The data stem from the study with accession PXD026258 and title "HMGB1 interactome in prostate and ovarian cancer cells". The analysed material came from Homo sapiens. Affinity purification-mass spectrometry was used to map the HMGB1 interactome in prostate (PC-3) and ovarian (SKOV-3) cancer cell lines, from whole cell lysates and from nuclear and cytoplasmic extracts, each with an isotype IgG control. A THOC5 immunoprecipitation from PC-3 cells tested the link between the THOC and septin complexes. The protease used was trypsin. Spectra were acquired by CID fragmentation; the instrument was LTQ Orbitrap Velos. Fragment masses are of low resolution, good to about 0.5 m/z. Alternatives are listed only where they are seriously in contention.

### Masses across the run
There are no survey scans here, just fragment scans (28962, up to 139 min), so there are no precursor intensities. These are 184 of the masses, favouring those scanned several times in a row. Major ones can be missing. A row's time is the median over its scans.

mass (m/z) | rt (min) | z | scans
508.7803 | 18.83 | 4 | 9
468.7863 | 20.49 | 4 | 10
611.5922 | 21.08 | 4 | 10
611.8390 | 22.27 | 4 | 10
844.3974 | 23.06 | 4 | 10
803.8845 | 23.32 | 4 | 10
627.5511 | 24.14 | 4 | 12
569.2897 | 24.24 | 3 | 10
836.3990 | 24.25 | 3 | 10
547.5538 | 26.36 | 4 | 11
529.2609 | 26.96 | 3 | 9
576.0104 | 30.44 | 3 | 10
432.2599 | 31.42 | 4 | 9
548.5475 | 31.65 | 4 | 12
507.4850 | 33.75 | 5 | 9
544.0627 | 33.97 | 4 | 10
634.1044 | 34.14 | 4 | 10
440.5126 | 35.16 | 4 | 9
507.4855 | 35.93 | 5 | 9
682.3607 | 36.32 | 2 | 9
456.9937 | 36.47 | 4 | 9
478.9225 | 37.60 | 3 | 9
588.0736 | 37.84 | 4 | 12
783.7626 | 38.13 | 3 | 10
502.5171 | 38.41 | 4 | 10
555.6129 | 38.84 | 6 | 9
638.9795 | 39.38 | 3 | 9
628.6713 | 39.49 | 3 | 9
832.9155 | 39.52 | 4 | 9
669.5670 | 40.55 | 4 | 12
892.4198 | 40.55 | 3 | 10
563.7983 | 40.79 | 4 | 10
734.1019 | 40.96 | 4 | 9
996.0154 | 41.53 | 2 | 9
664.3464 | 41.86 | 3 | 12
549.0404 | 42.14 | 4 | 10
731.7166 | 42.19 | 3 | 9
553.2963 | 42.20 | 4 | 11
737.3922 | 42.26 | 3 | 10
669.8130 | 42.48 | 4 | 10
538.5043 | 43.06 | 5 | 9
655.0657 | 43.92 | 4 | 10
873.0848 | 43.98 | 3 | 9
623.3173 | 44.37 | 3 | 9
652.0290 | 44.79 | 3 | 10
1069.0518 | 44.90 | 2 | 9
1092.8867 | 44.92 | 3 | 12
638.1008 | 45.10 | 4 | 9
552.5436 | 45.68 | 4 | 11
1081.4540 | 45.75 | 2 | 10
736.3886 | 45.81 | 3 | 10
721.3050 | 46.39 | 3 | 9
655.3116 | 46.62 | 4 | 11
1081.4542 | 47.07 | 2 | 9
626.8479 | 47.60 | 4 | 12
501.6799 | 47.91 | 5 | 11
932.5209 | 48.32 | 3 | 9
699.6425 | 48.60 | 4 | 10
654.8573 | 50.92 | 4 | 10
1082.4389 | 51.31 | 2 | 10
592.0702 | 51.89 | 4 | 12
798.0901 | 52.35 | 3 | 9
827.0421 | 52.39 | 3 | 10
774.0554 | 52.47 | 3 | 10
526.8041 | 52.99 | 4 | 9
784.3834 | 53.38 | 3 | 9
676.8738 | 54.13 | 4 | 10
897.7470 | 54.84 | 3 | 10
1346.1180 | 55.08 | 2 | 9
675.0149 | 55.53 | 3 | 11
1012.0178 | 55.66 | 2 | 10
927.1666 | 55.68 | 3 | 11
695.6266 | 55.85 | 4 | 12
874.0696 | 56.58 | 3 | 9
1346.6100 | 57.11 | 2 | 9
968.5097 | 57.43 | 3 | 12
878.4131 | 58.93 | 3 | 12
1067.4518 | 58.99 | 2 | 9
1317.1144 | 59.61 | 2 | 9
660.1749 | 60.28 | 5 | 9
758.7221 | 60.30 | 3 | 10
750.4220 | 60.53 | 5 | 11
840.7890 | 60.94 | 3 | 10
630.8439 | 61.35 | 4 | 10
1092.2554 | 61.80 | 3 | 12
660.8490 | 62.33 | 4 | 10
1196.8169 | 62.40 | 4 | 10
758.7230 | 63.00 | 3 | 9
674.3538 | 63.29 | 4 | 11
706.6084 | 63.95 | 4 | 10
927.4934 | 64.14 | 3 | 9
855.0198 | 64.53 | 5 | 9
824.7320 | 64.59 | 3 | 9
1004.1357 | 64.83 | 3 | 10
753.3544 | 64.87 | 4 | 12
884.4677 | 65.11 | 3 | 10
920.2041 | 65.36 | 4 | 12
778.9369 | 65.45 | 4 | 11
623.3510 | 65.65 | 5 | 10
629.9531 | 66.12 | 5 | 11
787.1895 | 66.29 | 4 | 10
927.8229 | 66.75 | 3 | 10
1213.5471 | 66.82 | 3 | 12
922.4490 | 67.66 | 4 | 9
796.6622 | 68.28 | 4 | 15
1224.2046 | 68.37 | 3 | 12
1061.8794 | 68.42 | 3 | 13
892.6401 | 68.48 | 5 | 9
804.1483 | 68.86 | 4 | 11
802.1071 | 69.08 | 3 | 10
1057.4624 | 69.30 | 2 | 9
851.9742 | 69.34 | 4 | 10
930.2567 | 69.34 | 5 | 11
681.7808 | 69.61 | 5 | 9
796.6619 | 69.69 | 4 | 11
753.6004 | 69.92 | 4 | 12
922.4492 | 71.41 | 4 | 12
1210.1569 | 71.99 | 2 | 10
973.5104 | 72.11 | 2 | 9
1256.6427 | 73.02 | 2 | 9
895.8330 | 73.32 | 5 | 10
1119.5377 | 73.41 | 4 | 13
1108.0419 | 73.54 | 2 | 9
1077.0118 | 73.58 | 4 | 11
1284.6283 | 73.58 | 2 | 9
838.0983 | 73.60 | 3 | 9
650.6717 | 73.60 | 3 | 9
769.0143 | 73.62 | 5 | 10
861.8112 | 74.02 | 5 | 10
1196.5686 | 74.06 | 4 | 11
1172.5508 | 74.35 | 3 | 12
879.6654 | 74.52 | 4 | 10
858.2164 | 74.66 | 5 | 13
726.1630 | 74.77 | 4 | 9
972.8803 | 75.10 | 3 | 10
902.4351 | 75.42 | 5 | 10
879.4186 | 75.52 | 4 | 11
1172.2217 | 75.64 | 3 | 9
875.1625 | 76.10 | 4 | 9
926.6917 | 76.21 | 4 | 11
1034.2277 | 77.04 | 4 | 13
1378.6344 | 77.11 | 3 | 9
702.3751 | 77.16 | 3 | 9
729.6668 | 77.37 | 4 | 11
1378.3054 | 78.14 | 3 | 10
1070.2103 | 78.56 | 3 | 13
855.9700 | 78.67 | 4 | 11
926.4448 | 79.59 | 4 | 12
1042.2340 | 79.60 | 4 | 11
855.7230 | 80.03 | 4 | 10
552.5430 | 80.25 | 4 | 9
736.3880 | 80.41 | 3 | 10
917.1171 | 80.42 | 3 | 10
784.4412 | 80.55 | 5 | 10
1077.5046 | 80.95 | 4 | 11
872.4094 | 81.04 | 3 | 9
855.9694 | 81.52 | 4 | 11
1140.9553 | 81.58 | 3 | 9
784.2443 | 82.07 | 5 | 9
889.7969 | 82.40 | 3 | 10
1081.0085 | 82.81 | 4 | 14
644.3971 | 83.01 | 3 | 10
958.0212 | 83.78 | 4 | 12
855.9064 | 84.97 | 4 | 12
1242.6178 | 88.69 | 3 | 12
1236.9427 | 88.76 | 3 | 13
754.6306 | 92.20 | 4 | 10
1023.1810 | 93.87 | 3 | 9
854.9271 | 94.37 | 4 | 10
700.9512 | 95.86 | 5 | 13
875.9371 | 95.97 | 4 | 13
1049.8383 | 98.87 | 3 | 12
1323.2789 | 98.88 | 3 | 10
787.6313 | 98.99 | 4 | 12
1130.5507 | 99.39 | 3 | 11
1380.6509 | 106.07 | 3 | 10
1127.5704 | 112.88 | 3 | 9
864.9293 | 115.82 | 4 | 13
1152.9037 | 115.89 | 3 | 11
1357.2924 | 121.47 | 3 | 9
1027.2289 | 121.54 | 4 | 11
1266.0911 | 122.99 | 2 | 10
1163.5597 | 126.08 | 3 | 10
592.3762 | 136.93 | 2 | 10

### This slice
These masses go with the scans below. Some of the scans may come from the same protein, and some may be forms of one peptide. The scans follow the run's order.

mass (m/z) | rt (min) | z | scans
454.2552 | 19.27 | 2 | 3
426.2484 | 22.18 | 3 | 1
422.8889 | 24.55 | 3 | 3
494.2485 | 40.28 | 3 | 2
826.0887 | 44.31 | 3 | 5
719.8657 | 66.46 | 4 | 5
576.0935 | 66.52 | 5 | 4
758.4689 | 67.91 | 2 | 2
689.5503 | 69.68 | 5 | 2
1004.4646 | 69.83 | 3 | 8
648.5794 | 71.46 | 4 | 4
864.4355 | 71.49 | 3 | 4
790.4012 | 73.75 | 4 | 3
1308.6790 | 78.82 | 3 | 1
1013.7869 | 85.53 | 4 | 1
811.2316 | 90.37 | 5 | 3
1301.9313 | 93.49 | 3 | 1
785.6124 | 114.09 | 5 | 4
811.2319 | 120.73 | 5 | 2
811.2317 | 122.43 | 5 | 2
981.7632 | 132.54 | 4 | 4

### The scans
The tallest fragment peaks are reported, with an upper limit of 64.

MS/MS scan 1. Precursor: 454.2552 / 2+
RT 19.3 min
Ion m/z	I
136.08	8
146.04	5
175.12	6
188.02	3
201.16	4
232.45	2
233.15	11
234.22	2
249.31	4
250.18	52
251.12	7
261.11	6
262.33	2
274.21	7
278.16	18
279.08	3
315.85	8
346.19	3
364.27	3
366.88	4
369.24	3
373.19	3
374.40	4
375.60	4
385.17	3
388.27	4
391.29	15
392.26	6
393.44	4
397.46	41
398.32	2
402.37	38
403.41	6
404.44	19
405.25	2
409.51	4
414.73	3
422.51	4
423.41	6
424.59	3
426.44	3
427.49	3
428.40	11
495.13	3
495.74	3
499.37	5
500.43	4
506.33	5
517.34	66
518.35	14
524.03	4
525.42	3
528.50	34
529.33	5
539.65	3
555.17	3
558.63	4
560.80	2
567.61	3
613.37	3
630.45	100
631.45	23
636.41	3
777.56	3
Labelled peaks: 630.45: y5; 517.34: y4; 250.18: a2; 397.46: y6++; 402.37: y3; 631.45: y5 isotope; 278.16: b2; 391.29: b3; 518.35: y4 isotope; 136.08: Imm-Y; 315.85: y5++; 274.21: y2; 175.12: y1; 261.11: b2-NH3; 403.41: y3 isotope; 506.33: b4; 499.37: y4-H2O; 373.19: b3-H2O; 613.37: y5-NH3
Sequences that fit: {"NYIDKVR": "fairly high"}
Protein: Vimentin (VIM, P08670) (or a close relative)

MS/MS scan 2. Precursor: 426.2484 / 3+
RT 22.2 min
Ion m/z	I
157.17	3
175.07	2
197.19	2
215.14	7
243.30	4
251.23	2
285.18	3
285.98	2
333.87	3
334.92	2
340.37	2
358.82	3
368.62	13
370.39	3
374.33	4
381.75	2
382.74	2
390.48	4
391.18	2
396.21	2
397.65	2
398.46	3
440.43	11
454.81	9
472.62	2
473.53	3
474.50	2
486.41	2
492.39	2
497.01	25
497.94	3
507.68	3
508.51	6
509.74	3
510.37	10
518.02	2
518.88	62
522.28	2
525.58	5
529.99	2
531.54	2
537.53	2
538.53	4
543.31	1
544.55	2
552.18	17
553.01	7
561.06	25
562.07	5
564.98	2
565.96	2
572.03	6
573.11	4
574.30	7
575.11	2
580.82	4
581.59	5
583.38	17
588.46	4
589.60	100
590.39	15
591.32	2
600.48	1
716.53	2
Labelled peaks: 589.60: y10++; 497.01: y8++; 561.06: y9++; 552.18: y9-H2O++ or y9-NH3++; 440.43: y7++; 588.46: y5; 285.18: b3; 157.17: b2; 358.82: y6++; 716.53: y6; 565.96: b10++
Sequences that fit: {"VGQLYKEQLAK": "high"}
Protein: Myosin-9 (MYH9, P35579)

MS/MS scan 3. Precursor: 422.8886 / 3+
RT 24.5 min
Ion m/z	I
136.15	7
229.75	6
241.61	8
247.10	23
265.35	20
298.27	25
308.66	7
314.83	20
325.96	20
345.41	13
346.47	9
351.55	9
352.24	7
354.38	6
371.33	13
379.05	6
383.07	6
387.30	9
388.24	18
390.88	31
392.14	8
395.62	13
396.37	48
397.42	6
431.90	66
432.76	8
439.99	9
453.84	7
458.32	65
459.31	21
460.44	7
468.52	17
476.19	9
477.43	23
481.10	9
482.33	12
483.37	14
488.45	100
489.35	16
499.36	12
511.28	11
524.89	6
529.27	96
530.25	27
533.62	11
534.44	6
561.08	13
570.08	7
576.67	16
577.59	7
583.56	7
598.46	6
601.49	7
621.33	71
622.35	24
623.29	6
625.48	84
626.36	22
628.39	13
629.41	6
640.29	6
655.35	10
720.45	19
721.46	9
Labelled peaks: 488.45: y9++; 529.27: y5; 431.90: y8++; 458.32: y4; 396.37: y7++; 530.25: y5 isotope; 459.31: y4 isotope; 314.83: y6++; 265.35: y5++; 720.45: b6-H2O; 388.24: b3-NH3; 628.39: y6; 371.33: y3; 561.08: b10++ or y10-H2O++; 721.46: b6-H2O isotope; 476.19: b4; 387.30: b3-H2O or y7-H2O++; 136.15: Imm-Y; 570.08: y10++; 629.41: y6 isotope
Sequences that fit: {"QYLAYVASSHK": "high"}
Protein: Myosin-9 (MYH9, P35579)

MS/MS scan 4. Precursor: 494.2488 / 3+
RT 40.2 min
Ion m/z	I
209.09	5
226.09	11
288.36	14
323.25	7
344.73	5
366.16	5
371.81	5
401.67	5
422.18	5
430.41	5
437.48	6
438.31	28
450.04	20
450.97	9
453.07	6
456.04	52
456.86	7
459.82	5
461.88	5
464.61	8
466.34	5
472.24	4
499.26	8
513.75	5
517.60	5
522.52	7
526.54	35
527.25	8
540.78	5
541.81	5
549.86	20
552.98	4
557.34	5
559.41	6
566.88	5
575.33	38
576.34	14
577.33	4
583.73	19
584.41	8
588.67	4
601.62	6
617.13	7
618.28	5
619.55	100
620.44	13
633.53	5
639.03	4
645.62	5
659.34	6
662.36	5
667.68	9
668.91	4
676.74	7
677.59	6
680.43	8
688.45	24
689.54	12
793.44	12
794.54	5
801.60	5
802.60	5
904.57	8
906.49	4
Labelled peaks: 619.55: y11++; 456.04: y12+++; 575.33: y5; 526.54: y9++; 438.31: y4; 688.45: y6; 583.73: y10++; 576.34: y5 isotope; 288.36: y5++; 689.54: y6 isotope; 793.44: b7; 226.09: b2-H2O; 667.68: b12++; 904.57: y8; 680.43: b6; 794.54: b7 isotope; 662.36: b6-H2O; 430.41: b4; 557.34: y5-H2O; 801.60: y7; 344.73: y6++; 906.49: b8
Sequences that fit: {"DKADFCIIHYAGK": "fairly high"}
Protein: Myosin-9 (MYH9, P35579) (or a close relative)

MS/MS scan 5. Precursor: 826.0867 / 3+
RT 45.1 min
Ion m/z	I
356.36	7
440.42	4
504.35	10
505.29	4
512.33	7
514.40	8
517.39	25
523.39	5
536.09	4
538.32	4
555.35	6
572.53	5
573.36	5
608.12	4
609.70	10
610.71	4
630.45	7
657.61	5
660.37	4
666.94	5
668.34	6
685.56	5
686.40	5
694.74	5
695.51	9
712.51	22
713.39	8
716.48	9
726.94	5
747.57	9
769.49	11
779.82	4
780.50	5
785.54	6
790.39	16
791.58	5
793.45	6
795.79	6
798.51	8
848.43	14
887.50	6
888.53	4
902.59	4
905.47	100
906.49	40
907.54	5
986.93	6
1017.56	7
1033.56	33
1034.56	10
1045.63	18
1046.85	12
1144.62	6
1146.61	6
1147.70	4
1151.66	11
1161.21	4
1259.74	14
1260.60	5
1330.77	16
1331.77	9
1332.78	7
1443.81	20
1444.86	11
Labelled peaks: 905.47: y8; 906.49: y8 isotope; 1033.56: y9; 517.39: y9++; 712.51: b6; 1443.81: b13; 1045.63: b9; 1330.77: b12; 1259.74: b11; 848.43: y7; 1151.66: b21++ or y21-H2O++; 1444.86: b13 isotope; 1034.56: y9 isotope; 504.35: y4; 609.70: y11++; 747.57: y6; 1331.77: b12 isotope; 716.48: y13++; 695.51: b6-NH3; 713.39: b6 isotope; 512.33: b4; 356.36: a3; 1017.56: a9; 630.45: b11++; 1146.61: y10; 785.54: a7; 1144.62: b10; 887.50: y8-H2O; 666.94: y12++; 523.39: b9++; 1260.60: b11 isotope; 1147.70: y10 isotope; 505.29: y4 isotope
Sequences that fit: {"RQVQSLTCEVDALKGTNESLER": "fairly high"}
Protein: Vimentin (VIM, P08670)

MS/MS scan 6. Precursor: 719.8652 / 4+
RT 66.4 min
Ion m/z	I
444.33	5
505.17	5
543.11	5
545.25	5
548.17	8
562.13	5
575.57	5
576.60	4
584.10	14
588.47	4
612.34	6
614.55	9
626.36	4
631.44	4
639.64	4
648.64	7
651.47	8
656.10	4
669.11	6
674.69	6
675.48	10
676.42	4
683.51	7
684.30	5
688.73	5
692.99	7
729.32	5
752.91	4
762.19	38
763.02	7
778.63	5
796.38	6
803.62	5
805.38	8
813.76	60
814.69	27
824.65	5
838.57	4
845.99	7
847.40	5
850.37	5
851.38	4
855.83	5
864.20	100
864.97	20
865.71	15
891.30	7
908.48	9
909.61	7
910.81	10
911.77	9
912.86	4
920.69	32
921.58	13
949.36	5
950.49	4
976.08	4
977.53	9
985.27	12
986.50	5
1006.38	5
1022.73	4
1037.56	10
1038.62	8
Labelled peaks: 864.20: y15++; 813.76: y14++; 762.19: y13++; 920.69: y16++; 584.10: y10++; 985.27: y17++; 910.81: y24+++; 1037.56: b9; 908.48: b8; 1038.62: b9 isotope; 796.38: y6; 545.25: y4
Sequences that fit: {"FSKVEDMAELTCLNEASVLHNLKER": "fairly high"}
Protein: Myosin-9 (MYH9, P35579)

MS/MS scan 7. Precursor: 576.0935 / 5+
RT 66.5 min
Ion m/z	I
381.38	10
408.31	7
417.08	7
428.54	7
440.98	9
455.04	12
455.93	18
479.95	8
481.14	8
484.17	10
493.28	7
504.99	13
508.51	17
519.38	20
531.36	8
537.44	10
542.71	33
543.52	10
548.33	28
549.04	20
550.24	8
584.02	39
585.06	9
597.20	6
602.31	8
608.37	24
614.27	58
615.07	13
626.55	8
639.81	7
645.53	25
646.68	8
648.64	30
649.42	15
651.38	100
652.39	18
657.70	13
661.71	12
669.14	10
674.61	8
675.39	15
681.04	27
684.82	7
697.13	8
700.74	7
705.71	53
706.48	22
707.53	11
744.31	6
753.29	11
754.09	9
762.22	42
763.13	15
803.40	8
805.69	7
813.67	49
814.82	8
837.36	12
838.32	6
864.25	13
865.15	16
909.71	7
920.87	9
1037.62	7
Same neutral mass as scan 6, at another charge and at about the same time. Shared peaks include that scan's b9, y10++, y13++, y14++, y15++ and y16++.
Labelled peaks: 614.27: y16+++; 705.71: y12++; 813.67: y14++; 762.22: y13++; 584.02: y10++; 542.71: y14+++; 648.64: y11++; 548.33: y9++; 519.38: b9++; 508.51: y13+++; 864.25: y15++; 504.99: y8++; 837.36: b7; 920.87: y16++; 909.71: y7; 1037.62: b9; 838.32: b7 isotope
Sequences that fit: {"FSKVEDMAELTCLNEASVLHNLKER": "fairly high"}
Protein: Myosin-9 (MYH9, P35579)

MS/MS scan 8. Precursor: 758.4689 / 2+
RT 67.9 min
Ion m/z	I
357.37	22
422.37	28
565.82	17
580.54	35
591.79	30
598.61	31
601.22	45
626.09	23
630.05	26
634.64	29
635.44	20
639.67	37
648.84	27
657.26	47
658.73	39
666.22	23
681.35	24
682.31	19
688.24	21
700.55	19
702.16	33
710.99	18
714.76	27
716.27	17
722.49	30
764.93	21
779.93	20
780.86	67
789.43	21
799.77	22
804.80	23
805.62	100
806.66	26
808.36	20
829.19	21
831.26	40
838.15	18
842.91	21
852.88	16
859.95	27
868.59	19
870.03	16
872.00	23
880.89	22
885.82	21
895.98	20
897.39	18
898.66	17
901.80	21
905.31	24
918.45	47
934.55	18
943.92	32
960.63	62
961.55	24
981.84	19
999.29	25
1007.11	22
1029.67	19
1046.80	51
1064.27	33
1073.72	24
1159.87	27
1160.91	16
Labelled peaks: 805.62: y7; 1046.80: y9; 658.73: y12++; 580.54: y10++ or b6-H2O; 702.16: y13++; 598.61: b6; 634.64: y5; 422.37: y3; 1159.87: y10; 806.66: y7 isotope; 630.05: y11++; 357.37: b4; 1160.91: y10 isotope
Sequences that fit: {"ISGVLQLGNIVFKK": "high"}
Protein: Myosin-9 (MYH9, P35579)

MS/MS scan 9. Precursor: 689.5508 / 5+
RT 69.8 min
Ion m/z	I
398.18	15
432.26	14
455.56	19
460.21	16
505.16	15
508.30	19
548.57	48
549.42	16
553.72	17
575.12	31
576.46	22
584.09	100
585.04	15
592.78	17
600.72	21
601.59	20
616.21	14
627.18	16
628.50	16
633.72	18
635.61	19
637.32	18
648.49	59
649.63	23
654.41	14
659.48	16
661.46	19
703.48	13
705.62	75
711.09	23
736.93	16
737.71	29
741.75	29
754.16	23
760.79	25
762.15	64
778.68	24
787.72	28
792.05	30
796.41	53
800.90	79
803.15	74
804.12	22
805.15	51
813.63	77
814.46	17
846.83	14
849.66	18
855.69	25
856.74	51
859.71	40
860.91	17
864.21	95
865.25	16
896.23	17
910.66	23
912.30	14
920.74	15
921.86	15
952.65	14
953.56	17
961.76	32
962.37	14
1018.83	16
Relative to scan 6, the neutral mass is about 567.29 Da heavier. Recurring here: that scan's y6, y10++, y13++, y14++, y15++ and y16++.
Labelled peaks: 584.09: y10++; 864.21: y15++; 813.63: y14++; 705.62: y12++; 803.15: b14++; 762.15: y13++; 648.49: y11++; 796.41: y6; 548.57: y9++; 859.71: b15++; 961.76: b17++; 637.32: b11++; 659.48: y5; 920.74: y16++; 432.26: y3
Sequences that fit: {"MNPPKFSKVEDMAELTCLNEASVLHNLKER": "fairly high"}
Protein: Myosin-9 (MYH9, P35579)

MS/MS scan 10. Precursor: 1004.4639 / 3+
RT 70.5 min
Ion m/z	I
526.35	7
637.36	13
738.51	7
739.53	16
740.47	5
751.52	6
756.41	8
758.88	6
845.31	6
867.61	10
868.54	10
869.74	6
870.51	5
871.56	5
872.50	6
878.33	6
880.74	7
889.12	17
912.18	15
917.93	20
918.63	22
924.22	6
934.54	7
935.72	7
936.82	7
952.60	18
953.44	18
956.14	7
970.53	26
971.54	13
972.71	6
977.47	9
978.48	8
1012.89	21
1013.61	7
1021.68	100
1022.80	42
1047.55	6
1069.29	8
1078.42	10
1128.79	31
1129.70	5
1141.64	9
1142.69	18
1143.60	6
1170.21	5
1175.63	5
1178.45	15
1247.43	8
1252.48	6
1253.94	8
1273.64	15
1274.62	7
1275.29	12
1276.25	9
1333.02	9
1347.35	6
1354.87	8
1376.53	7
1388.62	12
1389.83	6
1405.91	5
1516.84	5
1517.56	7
Labelled peaks: 1021.68: y17++; 1128.79: y19++; 970.53: b9; 917.93: y24+++; 952.60: b9-H2O; 1142.69: y9; 889.12: y23+++; 739.53: b14-H2O++ or b7-NH3; 1178.45: y20++; 1273.64: y10; 971.54: b9 isotope; 637.36: y5; 1275.29: y22++; 1388.62: y11; 1078.42: y18++; 867.61: y7; 1333.02: y23++; 977.47: y8-H2O; 1069.29: y18-H2O++; 756.41: b7; 1274.62: y10 isotope; 1143.60: y9 isotope; 871.56: y14-H2O++; 1516.84: y12
Sequences that fit: {"FLSN[Deamidated]GHVTIPGQQDKDMFQETMEAMR": "fairly high"}
Protein: Myosin-9 (MYH9, P35579)

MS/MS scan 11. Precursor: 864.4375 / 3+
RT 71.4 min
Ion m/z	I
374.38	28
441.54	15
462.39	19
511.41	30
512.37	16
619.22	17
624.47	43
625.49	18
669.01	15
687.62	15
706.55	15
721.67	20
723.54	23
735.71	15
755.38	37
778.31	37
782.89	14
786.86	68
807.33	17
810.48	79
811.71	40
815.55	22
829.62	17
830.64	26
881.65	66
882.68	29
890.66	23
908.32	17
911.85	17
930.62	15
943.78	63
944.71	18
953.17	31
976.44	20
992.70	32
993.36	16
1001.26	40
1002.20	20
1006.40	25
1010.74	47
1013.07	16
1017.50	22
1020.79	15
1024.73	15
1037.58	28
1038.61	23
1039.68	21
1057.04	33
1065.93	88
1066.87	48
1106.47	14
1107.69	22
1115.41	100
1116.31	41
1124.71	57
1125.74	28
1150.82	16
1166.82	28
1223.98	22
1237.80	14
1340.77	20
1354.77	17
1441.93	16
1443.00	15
Compared with scan 7, this peptide measures about 285.14 Da lighter. Recurring here: that scan's b9. Shifted by that mass, divided by the ion's charge: that scan's y7 to 624.47 (y5 here), y10++ to 441.54 (y8++ here), y15++ to 721.67 (y13++ here).
Labelled peaks: 1115.41: y20++; 1065.93: y19++; 810.48: y7; 786.86: y21+++; 881.65: y8; 943.78: y17++; 1124.71: y10; 1010.74: y9; 624.47: y5; 1001.26: y18++; 778.31: y14++ or b21+++; 511.41: y4; 882.68: y8 isotope; 374.38: y3; 1037.58: b9; 1125.74: y10 isotope; 1166.82: b21++; 723.54: y6; 1038.61: b9 isotope; 1107.69: y10-NH3; 1340.77: y12; 721.67: y13++; 462.39: b4; 625.49: y5 isotope; 1354.77: b12; 1441.93: y13; 1443.00: y13 isotope; 441.54: y8++; 669.01: b12-H2O++; 706.55: y6-NH3 or b6; 1237.80: y11
Sequences that fit: {"FSKVEDMAELTCLNEASVLHNLK": "fairly high"}
Protein: Myosin-9 (MYH9, P35579) (or a close relative)

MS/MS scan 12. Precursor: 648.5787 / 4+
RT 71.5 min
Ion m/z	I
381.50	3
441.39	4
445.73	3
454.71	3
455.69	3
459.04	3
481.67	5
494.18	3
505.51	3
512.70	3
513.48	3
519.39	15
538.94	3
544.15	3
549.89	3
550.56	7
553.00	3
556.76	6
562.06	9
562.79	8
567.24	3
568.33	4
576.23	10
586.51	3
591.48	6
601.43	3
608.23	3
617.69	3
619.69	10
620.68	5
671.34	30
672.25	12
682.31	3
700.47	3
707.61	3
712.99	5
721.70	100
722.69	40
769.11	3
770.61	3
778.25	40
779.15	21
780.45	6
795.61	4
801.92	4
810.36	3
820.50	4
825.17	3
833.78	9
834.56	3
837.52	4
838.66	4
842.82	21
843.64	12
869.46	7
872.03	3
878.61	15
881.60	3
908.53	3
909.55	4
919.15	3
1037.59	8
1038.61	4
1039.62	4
The same neutral mass as scan 11, at another charge and at about the same time. The peaks in common include scan 11's b9, y8 and y13++.
Labelled peaks: 721.70: y13++; 778.25: y14++ or b21+++; 671.34: y12++; 842.82: y15++; 519.39: b9++ or y14+++; 619.69: y11++; 576.23: b10++; 562.06: y15+++; 833.78: y15-H2O++ or y15-NH3++; 1037.59: b9; 1038.61: b9 isotope; 837.52: b7; 908.53: b8; 881.60: y8
Sequences that fit: {"FSKVEDMAELTCLNEASVLHNLK": "fairly high"}
Protein: Myosin-9 (MYH9, P35579) (or a close relative)

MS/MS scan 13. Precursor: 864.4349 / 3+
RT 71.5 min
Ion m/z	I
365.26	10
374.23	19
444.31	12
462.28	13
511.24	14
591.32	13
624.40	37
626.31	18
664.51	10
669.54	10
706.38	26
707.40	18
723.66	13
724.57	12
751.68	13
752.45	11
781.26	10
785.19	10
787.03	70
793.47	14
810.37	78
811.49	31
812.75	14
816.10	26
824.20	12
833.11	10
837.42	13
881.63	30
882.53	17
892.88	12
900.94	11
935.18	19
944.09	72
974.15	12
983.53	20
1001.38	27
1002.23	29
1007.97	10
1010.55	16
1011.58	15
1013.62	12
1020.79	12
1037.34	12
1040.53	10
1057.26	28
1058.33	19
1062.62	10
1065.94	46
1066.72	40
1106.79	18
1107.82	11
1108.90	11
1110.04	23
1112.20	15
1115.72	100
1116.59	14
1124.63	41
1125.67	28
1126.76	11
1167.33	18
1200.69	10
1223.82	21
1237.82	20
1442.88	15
The same neutral mass as scan 12, in a different charge state and at about the same time. Recurring here: scan 12's b7, b9 and y8.
Labelled peaks: 810.37: y7; 1065.94: y19++; 1124.63: y10; 624.40: y5; 811.49: y7 isotope; 881.63: y8; 1125.67: y10 isotope; 706.38: b6; 1237.82: y11; 374.23: y3; 626.31: b11++; 882.53: y8 isotope; 1010.55: y9; 511.24: y4; 793.47: y7-NH3; 591.32: b5; 837.42: b7; 462.28: b4; 1037.34: b9; 444.31: b4-H2O
Sequences that fit: {"FSKVEDMAELTCLNEASVLHNLK": "fairly high"}
Protein: Myosin-9 (MYH9, P35579) (or a close relative)

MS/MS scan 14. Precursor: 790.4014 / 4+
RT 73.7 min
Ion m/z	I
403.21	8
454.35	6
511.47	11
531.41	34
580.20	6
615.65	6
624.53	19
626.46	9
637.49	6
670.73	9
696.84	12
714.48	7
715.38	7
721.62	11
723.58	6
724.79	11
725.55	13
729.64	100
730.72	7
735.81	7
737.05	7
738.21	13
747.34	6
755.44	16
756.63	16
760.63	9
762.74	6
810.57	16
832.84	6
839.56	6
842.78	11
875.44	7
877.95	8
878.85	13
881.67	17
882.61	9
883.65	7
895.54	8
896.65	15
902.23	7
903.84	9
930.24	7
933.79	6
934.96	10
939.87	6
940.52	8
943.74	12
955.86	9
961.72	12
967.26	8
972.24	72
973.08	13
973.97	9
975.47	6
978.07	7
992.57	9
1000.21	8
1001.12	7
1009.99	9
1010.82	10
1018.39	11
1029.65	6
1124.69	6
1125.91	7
Relative to scan 9, this peptide measures about 285.14 Da lighter. Recurring here: scan 9's b11++ and b17++. Moved by the same mass, divided by the ion's charge: scan 9's y6 to 511.47 (y4 here), y15++ to 721.62 (y13++ here).
Labelled peaks: 729.64: b13-H2O++; 972.24: y26+++; 624.53: y5; 881.67: y8; 810.57: y7; 961.72: b17++; 943.74: y17++; 1018.39: b18++; 842.78: y15++; 721.62: y13++; 511.47: y4; 1010.82: y9; 882.61: y8 isotope; 1124.69: y10; 637.49: b11++; 723.58: y6; 1029.65: b9
Sequences that fit: {"MNPPKFSKVEDMAELTCLNEASVLHNLK": "fairly high"}
Protein: Myosin-9 (MYH9, P35579) (or a close relative)

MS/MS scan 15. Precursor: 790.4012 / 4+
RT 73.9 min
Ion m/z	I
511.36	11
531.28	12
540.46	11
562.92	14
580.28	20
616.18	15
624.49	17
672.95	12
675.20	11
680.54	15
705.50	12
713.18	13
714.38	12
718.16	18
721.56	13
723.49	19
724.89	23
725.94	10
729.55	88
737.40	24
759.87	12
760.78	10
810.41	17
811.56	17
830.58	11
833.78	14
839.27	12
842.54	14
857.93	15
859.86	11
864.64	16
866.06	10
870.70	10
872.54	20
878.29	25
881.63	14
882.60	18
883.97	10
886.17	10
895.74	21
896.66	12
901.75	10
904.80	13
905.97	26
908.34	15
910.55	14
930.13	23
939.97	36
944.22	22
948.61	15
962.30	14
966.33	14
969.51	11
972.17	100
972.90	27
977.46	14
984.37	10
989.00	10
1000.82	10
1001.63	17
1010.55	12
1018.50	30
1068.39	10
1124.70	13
Same precursor as scan 14 and at about the same time. Recurring here: that scan's y5, y6, y7, y8, y9, y10, y15++ and y26+++.
Labelled peaks: 972.17: y26+++; 939.97: y25+++; 723.49: y6; 810.41: y7; 624.49: y5; 881.63: y8; 842.54: y15++; 1124.70: y10; 1010.55: y9; 511.36: y4
Sequences that fit: {"MNPPKFSKVEDMAELTCLNEASVLHNLK": "fairly high"}
Protein: Myosin-9 (MYH9, P35579) (or a close relative)

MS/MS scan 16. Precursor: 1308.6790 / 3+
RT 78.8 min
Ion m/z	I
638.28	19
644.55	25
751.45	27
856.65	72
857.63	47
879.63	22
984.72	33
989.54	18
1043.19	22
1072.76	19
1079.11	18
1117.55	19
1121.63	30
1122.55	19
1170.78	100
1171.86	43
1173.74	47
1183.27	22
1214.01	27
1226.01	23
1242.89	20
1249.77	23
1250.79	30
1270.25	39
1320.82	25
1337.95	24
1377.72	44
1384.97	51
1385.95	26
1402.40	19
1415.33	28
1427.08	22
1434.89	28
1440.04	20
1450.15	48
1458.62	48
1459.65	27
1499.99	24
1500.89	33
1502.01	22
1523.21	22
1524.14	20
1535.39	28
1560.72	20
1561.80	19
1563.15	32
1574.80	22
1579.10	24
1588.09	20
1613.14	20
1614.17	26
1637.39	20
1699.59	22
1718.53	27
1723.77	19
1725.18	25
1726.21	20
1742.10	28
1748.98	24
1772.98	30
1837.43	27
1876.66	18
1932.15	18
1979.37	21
Labelled peaks: 1170.78: y11; 856.65: y8; 1384.97: y13; 1458.62: y26++; 857.63: y8 isotope; 1377.72: b23++; 1171.86: y11 isotope; 984.72: y9; 1772.98: y31++; 1250.79: b33+++; 1121.63: b9; 1742.10: y16; 1837.43: y32++; 751.45: b6; 1385.95: y13 isotope; 644.55: y6; 1499.99: y14; 1249.77: b10; 879.63: b7; 1699.59: y30-H2O++; 1613.14: y15; 1122.55: b9 isotope; 638.28: b5; 1402.40: y25++; 989.54: y18++
Sequences that fit: {"LHEEEIQELQAQIQEQHVQ[Deamidated]IDVDVSKPDLTAALR": "low", "LHEEEIQELQAQIQ[Deamidated]EQHVQIDVDVSKPDLTAALR": "very low", "LHEEEIQELQAQ[Deamidated]IQEQHVQIDVDVSKPDLTAALR": "very low", "LHEEEIQELQ[Deamidated]AQIQEQHVQIDVDVSKPDLTAALR": "very low"}
Localization is not certain.
Protein: Vimentin (VIM, P08670)

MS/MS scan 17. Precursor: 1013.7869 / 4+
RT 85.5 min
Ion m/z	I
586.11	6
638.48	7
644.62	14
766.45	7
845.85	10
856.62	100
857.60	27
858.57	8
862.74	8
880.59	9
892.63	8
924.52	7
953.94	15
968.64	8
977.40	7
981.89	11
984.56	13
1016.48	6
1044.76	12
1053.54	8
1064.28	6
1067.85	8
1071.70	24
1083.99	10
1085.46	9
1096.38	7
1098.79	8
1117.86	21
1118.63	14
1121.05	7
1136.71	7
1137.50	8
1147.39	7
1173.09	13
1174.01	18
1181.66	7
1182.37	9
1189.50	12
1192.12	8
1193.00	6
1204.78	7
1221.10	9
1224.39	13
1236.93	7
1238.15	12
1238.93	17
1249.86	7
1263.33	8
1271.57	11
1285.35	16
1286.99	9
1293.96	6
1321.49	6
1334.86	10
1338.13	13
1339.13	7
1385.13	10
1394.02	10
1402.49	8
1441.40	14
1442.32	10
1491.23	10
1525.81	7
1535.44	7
Labelled peaks: 856.62: y8; 857.60: y8 isotope; 1071.70: y10; 1117.86: y20++; 1441.40: b24++; 644.62: y6; 1338.13: y24++; 984.56: y9; 1238.15: y22++; 845.85: b14++ or b21-H2O+++; 1491.23: b25++; 892.63: y24+++; 766.45: b6; 1249.86: b10; 1181.66: y21++; 1136.71: b9; 586.11: y11++
Sequences that fit: {"KLHEEEIQELQAQIQEQHVQIDVDVSKPDLTAALR isolated at M+1": "medium"}
Protein: Vimentin (VIM, P08670), if the peptide is right

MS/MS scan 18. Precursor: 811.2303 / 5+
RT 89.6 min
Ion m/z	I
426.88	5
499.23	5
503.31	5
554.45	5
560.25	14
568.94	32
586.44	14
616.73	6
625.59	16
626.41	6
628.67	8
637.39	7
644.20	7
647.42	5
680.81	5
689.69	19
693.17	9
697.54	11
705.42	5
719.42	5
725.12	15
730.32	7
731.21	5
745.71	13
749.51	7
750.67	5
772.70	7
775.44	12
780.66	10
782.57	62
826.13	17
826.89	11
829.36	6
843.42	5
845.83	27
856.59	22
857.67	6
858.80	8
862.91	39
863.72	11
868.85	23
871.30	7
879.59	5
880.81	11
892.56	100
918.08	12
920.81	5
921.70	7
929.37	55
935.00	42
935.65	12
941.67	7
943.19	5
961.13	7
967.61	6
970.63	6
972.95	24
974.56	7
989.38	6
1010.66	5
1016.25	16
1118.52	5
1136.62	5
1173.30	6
Labelled peaks: 892.56: y24+++; 935.00: y25+++; 568.94: b9++; 868.85: y23+++; 856.59: y8; 689.69: b11++; 826.13: y22+++; 625.59: b10++; 725.12: b12++; 745.71: y20+++; 693.17: y13++; 637.39: b5; 857.67: y8 isotope; 967.61: y9-NH3; 1118.52: b9-H2O; 1136.62: b9; 879.59: b7
Sequences that fit: {"KLHEEEIQELQAQIQEQHVQIDVDVSKPDLTAALR isolated at M+1": "medium"}
Protein: Vimentin (VIM, P08670), if the peptide is right

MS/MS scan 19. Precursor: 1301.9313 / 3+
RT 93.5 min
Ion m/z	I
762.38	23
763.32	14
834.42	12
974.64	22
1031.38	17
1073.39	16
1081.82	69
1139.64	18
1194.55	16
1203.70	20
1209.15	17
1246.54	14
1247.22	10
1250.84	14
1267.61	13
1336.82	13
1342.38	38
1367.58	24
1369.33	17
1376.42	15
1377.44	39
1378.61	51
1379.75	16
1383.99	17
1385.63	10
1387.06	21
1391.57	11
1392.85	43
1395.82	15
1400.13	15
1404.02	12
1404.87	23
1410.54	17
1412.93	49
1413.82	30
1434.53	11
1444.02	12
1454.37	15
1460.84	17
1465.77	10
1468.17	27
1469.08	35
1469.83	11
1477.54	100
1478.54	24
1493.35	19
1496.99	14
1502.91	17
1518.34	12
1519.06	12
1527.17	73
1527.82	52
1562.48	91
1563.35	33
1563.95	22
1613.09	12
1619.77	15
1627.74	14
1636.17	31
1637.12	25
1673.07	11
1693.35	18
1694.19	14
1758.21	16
Labelled peaks: 1477.54: y25++; 1562.48: b27-H2O++ or y27++; 1527.17: y26++; 1081.82: y18++; 1412.93: y24++; 1377.44: y23++; 1342.38: y22++; 1636.17: y28++; 1203.70: y20++; 1693.35: y29++; 1139.64: y19++; 1383.99: b24++; 1031.38: y17++; 1758.21: y30++
Sequences that fit: {"EMEENFAVEAANYQDTIGRLQDEIQN[Deamidated]MKEEMAR": "low", "EMEENFAVEAANYQDTIGRLQDEIQ[Deamidated]NMKEEMAR": "very low", "EMEENFAVEAANYQDTIGRLQ[Deamidated]DEIQNMKEEMAR": "very low"}
Localization is not certain.
Protein: Vimentin (VIM, P08670), if the peptide is right

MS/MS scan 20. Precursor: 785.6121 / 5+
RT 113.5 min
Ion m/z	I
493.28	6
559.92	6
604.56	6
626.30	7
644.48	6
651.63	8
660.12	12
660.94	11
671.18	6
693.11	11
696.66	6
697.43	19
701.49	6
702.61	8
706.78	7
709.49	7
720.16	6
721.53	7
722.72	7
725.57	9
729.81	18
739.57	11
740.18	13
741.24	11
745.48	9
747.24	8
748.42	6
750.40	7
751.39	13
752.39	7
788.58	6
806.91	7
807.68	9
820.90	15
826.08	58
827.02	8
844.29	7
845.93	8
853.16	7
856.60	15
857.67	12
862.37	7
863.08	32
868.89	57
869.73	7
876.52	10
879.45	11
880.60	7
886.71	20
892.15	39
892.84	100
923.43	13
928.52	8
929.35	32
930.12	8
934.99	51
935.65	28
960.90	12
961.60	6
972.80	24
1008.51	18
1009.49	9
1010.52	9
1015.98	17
Labelled peaks: 826.08: y22+++; 868.89: y23+++; 934.99: y25+++; 892.15: y24+++; 972.80: y26+++; 1008.51: b8; 856.60: y8; 751.39: b6; 879.45: b7; 693.11: y13++; 1009.49: b8 isotope; 752.39: b6 isotope; 880.60: b7 isotope; 644.48: y6
Sequences that fit: {"LHEEEIQELQAQIQEQHVQIDVDVSKPDLTAALR isolated at M+1": "fairly high"}
Protein: Vimentin (VIM, P08670)

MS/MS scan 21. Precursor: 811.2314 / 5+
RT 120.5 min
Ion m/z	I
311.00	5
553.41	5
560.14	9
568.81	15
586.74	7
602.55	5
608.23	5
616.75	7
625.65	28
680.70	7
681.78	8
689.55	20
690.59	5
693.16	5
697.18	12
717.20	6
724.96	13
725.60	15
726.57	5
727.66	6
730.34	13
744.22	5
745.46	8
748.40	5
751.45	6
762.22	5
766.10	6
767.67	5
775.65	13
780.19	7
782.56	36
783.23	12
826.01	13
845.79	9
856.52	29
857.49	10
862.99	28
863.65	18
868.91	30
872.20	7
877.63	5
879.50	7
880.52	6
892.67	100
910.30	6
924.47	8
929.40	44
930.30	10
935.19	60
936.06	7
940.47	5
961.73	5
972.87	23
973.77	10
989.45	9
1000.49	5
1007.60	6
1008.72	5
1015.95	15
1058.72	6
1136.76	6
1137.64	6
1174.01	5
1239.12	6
Labelled peaks: 935.19: y25+++; 856.52: y8; 625.65: b10++; 972.87: y26+++; 689.55: b11++; 568.81: b9++; 724.96: b12++; 826.01: y22+++; 857.49: y8 isotope; 989.45: b8-H2O or y18++; 845.79: b14++ or b21-H2O+++; 745.46: y20+++; 879.50: b7; 1007.60: b8; 748.40: b6-H2O
Sequences that fit: {"KLHEEEIQELQAQIQEQHVQIDVDVSKPDLTAALR isolated at M+1": "very low"}
Protein: Vimentin (VIM, P08670), if the peptide is right

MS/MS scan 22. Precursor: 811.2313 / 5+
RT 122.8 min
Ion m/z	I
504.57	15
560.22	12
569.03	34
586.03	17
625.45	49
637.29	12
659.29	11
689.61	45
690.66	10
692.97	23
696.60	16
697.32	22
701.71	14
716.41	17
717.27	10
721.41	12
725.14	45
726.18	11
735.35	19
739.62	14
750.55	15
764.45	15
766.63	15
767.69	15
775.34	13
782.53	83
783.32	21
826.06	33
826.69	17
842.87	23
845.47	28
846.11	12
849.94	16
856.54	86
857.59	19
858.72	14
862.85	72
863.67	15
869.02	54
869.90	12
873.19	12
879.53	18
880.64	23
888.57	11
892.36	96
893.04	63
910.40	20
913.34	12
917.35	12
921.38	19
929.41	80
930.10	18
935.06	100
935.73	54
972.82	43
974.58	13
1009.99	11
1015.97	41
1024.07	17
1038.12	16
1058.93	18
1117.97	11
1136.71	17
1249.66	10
Labelled peaks: 935.06: y25+++; 892.36: y24+++; 856.54: y8; 625.45: b10++; 689.61: b11++; 725.14: b12++; 972.82: y26+++; 1015.97: y27+++; 569.03: b9++; 826.06: y22+++; 857.59: y8 isotope; 879.53: b7; 586.03: y11++; 1136.71: b9 or b29+++; 1038.12: b17++; 750.55: y14++; 637.29: b5; 1117.97: y20++; 1249.66: b10
Sequences that fit: {"KLHEEEIQELQAQIQEQHVQIDVDVSKPDLTAALR isolated at M+1": "fairly high"}
Protein: Vimentin (VIM, P08670)

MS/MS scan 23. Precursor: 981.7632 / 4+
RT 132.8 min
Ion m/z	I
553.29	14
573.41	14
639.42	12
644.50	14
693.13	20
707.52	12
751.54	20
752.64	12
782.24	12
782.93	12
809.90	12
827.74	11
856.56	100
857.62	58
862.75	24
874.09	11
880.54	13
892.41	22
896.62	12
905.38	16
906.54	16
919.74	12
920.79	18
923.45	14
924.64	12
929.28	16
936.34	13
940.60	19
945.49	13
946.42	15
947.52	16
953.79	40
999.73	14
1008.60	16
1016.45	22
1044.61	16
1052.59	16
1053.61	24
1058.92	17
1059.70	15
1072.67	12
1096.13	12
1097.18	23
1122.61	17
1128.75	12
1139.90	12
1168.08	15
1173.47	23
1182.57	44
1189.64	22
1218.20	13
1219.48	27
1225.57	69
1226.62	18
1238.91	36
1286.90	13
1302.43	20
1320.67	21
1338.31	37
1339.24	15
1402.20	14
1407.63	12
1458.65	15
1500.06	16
Labelled peaks: 856.56: y8; 1225.57: y32+++; 857.62: y8 isotope; 1182.57: y21++ or y31+++; 1338.31: y24++; 1238.91: y22++; 1053.61: y19++ or y10-H2O; 1320.67: b11; 693.13: y13++; 751.54: b6; 920.79: y17++; 1008.60: b8; 1500.06: y14; 644.50: y6; 1402.20: y25++; 752.64: b6 isotope
Sequences that fit: {"LHEEEIQELQAQIQEQ[Deamidated]HVQIDVDVSKPDLTAALR": "very low", "LHEEEIQELQAQIQEQHVQ[Deamidated]IDVDVSKPDLTAALR": "very low", "LHEEEIQELQAQIQ[Deamidated]EQHVQIDVDVSKPDLTAALR": "very low", "LHEEEIQELQAQIQEQHVQIDVDVSKPDLTAALR isolated at M+1": "very low"}
Protein: Vimentin (VIM, P08670), if the peptide is right

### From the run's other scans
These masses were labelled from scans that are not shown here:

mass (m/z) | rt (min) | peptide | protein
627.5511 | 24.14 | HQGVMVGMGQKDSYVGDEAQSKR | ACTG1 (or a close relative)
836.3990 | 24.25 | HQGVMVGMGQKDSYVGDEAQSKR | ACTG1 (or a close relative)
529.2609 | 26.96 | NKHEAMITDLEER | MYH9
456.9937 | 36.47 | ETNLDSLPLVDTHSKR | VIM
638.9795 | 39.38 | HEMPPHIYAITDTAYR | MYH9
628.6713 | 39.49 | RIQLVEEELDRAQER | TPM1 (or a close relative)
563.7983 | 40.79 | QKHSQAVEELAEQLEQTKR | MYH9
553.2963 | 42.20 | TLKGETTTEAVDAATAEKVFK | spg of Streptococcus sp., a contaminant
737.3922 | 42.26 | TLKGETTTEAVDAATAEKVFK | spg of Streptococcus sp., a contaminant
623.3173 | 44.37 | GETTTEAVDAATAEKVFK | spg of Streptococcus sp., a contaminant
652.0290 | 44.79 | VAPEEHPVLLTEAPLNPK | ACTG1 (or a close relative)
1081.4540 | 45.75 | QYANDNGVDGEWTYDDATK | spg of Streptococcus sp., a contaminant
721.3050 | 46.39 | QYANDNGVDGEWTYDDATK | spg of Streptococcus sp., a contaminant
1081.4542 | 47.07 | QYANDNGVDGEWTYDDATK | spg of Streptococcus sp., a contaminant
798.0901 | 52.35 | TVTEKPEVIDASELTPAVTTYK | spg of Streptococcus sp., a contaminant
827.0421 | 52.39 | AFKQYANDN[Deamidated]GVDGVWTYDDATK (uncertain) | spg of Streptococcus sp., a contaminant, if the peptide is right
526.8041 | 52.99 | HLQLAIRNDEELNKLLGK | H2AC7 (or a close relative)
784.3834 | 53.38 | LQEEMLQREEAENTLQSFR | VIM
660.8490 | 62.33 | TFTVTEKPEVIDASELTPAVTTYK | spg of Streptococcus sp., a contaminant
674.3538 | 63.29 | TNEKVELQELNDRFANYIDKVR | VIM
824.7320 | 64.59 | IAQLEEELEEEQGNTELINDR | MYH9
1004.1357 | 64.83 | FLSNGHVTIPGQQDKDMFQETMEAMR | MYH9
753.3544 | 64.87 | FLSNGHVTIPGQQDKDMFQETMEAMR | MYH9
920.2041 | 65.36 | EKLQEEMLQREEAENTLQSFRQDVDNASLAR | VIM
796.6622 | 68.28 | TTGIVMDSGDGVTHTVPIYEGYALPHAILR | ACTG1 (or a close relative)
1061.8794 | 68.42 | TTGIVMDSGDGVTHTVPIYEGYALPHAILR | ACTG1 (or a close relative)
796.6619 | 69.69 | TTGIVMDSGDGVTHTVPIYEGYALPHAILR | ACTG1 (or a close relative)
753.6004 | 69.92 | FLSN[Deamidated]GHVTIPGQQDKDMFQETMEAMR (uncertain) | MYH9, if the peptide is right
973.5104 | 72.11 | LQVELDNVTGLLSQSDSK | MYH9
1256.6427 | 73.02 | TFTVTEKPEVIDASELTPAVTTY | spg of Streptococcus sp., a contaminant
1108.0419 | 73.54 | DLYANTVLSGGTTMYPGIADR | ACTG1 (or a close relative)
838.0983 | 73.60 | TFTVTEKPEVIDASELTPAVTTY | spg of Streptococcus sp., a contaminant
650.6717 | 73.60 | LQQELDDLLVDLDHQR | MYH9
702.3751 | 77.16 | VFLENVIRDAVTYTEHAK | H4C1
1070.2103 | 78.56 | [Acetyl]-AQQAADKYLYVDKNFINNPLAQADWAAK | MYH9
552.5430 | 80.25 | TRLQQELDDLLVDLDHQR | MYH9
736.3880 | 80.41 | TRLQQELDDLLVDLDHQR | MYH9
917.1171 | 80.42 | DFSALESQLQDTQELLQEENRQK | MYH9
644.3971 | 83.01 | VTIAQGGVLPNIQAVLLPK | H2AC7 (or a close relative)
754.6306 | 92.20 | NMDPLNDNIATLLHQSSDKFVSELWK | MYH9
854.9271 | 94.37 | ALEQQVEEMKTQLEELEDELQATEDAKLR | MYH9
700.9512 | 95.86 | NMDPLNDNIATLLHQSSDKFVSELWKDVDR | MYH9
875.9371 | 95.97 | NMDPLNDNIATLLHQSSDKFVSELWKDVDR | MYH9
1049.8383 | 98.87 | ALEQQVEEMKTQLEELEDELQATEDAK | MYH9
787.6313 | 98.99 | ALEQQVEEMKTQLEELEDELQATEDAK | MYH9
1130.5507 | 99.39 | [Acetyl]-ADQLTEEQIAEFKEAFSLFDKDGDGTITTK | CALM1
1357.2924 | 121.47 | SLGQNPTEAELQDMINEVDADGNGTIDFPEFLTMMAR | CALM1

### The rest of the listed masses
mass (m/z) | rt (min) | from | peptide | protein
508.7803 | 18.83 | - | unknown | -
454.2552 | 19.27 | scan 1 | NYIDKVR | VIM (or a close relative)
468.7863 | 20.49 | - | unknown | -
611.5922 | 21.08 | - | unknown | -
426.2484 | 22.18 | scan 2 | VGQLYKEQLAK | MYH9
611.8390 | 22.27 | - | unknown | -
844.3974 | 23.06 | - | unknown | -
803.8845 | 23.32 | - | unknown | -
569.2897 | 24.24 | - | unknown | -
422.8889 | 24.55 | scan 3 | QYLAYVASSHK | MYH9
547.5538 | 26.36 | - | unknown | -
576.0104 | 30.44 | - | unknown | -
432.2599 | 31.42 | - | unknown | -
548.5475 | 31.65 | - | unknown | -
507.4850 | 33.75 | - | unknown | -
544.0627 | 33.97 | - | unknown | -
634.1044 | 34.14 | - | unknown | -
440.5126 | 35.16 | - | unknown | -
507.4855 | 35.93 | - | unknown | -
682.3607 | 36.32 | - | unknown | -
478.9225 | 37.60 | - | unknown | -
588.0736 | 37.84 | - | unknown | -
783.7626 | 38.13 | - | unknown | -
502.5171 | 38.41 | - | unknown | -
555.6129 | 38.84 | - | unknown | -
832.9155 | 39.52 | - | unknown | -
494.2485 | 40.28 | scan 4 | DKADFCIIHYAGK | MYH9 (or a close relative)
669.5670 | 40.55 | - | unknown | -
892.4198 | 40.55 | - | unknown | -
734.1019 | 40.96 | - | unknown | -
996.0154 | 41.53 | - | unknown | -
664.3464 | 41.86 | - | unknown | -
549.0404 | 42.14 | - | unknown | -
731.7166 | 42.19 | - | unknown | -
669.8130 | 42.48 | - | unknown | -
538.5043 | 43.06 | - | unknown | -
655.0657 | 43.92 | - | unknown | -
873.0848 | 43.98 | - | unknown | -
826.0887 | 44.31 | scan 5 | RQVQSLTCEVDALKGTNESLER | VIM
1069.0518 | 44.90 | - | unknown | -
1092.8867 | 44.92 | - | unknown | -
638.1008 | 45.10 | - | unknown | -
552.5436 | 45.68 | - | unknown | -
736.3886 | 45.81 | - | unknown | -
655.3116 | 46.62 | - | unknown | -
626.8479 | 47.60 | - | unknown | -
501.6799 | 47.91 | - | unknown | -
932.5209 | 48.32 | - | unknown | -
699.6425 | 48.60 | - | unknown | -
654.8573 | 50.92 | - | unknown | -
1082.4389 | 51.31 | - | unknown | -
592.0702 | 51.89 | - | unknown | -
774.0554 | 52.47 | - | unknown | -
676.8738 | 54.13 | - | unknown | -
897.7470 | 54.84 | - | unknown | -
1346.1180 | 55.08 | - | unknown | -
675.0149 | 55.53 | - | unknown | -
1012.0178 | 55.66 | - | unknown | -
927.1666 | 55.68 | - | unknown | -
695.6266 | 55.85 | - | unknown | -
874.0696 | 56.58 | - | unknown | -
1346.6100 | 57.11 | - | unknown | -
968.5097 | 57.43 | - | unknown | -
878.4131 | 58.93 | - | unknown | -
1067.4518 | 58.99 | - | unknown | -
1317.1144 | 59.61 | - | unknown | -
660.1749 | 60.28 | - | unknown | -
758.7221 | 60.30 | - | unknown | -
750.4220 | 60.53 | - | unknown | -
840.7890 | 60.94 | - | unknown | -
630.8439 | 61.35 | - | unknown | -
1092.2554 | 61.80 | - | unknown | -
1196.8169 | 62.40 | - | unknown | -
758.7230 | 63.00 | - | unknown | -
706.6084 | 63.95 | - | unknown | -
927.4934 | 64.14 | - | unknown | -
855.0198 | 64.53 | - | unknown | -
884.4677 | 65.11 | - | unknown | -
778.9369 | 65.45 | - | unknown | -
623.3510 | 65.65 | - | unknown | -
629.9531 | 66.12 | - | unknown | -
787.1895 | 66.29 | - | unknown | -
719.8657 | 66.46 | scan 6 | FSKVEDMAELTCLNEASVLHNLKER | MYH9
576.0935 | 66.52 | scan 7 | FSKVEDMAELTCLNEASVLHNLKER | MYH9
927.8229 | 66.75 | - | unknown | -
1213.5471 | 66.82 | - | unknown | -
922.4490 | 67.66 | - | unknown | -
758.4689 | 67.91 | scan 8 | ISGVLQLGNIVFKK | MYH9
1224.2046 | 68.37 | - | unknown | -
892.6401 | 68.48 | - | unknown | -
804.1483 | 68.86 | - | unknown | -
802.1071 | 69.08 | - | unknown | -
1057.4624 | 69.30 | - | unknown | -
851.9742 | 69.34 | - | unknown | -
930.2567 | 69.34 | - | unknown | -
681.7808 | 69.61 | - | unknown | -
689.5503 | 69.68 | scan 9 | MNPPKFSKVEDMAELTCLNEASVLHNLKER | MYH9
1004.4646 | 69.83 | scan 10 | FLSN[Deamidated]GHVTIPGQQDKDMFQETMEAMR | MYH9
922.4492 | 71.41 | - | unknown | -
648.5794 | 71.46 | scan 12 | FSKVEDMAELTCLNEASVLHNLK | MYH9 (or a close relative)
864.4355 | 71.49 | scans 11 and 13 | FSKVEDMAELTCLNEASVLHNLK | MYH9 (or a close relative)
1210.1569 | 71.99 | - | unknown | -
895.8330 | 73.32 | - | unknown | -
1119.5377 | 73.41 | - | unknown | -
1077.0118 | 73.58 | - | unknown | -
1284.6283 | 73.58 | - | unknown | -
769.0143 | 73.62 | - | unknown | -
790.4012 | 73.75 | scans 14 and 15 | MNPPKFSKVEDMAELTCLNEASVLHNLK | MYH9 (or a close relative)
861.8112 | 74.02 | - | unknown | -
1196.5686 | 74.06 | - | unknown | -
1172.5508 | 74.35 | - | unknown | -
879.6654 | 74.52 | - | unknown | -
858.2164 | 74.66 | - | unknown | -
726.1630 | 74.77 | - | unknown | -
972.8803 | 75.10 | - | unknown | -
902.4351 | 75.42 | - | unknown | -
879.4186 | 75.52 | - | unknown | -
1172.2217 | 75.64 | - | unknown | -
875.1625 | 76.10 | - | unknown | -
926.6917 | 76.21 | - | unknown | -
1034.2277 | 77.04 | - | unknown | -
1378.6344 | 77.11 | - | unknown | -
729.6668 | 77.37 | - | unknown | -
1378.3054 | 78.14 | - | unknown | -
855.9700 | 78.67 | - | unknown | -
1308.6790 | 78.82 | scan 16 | LHEEEIQELQAQIQEQHVQ[Deamidated]IDVDVSKPDLTAALR (site uncertain) | VIM
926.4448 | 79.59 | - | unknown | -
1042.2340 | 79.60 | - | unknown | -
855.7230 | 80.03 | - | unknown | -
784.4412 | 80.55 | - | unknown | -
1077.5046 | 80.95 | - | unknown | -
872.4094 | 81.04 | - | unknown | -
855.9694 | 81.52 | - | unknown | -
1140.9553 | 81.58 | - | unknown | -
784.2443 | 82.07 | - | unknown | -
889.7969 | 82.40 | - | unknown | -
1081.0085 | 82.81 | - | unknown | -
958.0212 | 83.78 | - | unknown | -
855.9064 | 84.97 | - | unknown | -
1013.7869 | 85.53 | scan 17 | KLHEEEIQELQAQIQEQHVQIDVDVSKPDLTAALR isolated at M+1 (uncertain) | VIM, if the peptide is right
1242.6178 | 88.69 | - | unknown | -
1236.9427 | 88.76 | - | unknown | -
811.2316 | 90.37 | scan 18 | KLHEEEIQELQAQIQEQHVQIDVDVSKPDLTAALR isolated at M+1 (uncertain) | VIM, if the peptide is right
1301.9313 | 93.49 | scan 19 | EMEENFAVEAANYQDTIGRLQDEIQN[Deamidated]MKEEMAR (only a guess) | VIM, if the peptide is right
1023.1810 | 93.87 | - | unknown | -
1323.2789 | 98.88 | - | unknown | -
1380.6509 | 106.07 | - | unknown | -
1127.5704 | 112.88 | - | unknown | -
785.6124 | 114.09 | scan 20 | LHEEEIQELQAQIQEQHVQIDVDVSKPDLTAALR isolated at M+1 | VIM
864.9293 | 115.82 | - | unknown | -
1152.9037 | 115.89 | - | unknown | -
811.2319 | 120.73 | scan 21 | KLHEEEIQELQAQIQEQHVQIDVDVSKPDLTAALR isolated at M+1 (only a guess) | VIM, if the peptide is right
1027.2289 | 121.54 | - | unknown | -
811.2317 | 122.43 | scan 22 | KLHEEEIQELQAQIQEQHVQIDVDVSKPDLTAALR isolated at M+1 | VIM
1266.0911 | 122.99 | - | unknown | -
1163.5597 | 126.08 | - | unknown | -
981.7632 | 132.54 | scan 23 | LHEEEIQELQAQIQEQ[Deamidated]HVQIDVDVSKPDLTAALR (only a guess) | VIM, if the peptide is right
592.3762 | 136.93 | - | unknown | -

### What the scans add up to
- Scans 1, 5, 16, 20 and 22: 4 peptides of Vimentin (VIM, P08670). These scans cover residues 116-122, 236-270 and 321-342 of its 466 residues. 1 of the peptides could also come from a close relative. Scans 17, 18, 19, 21 and 23 may belong here too.
- Scans 2, 3, 4, 6, 7, 8, 9, 10, 11, 12, 13, 14 and 15: 9 peptides of Myosin-9 (MYH9, P35579). These scans cover residues 75-104, 189-199, 302-327, 343-356, 564-576 and 646-656 of its 1960 residues. 3 of the peptides could also come from a close relative.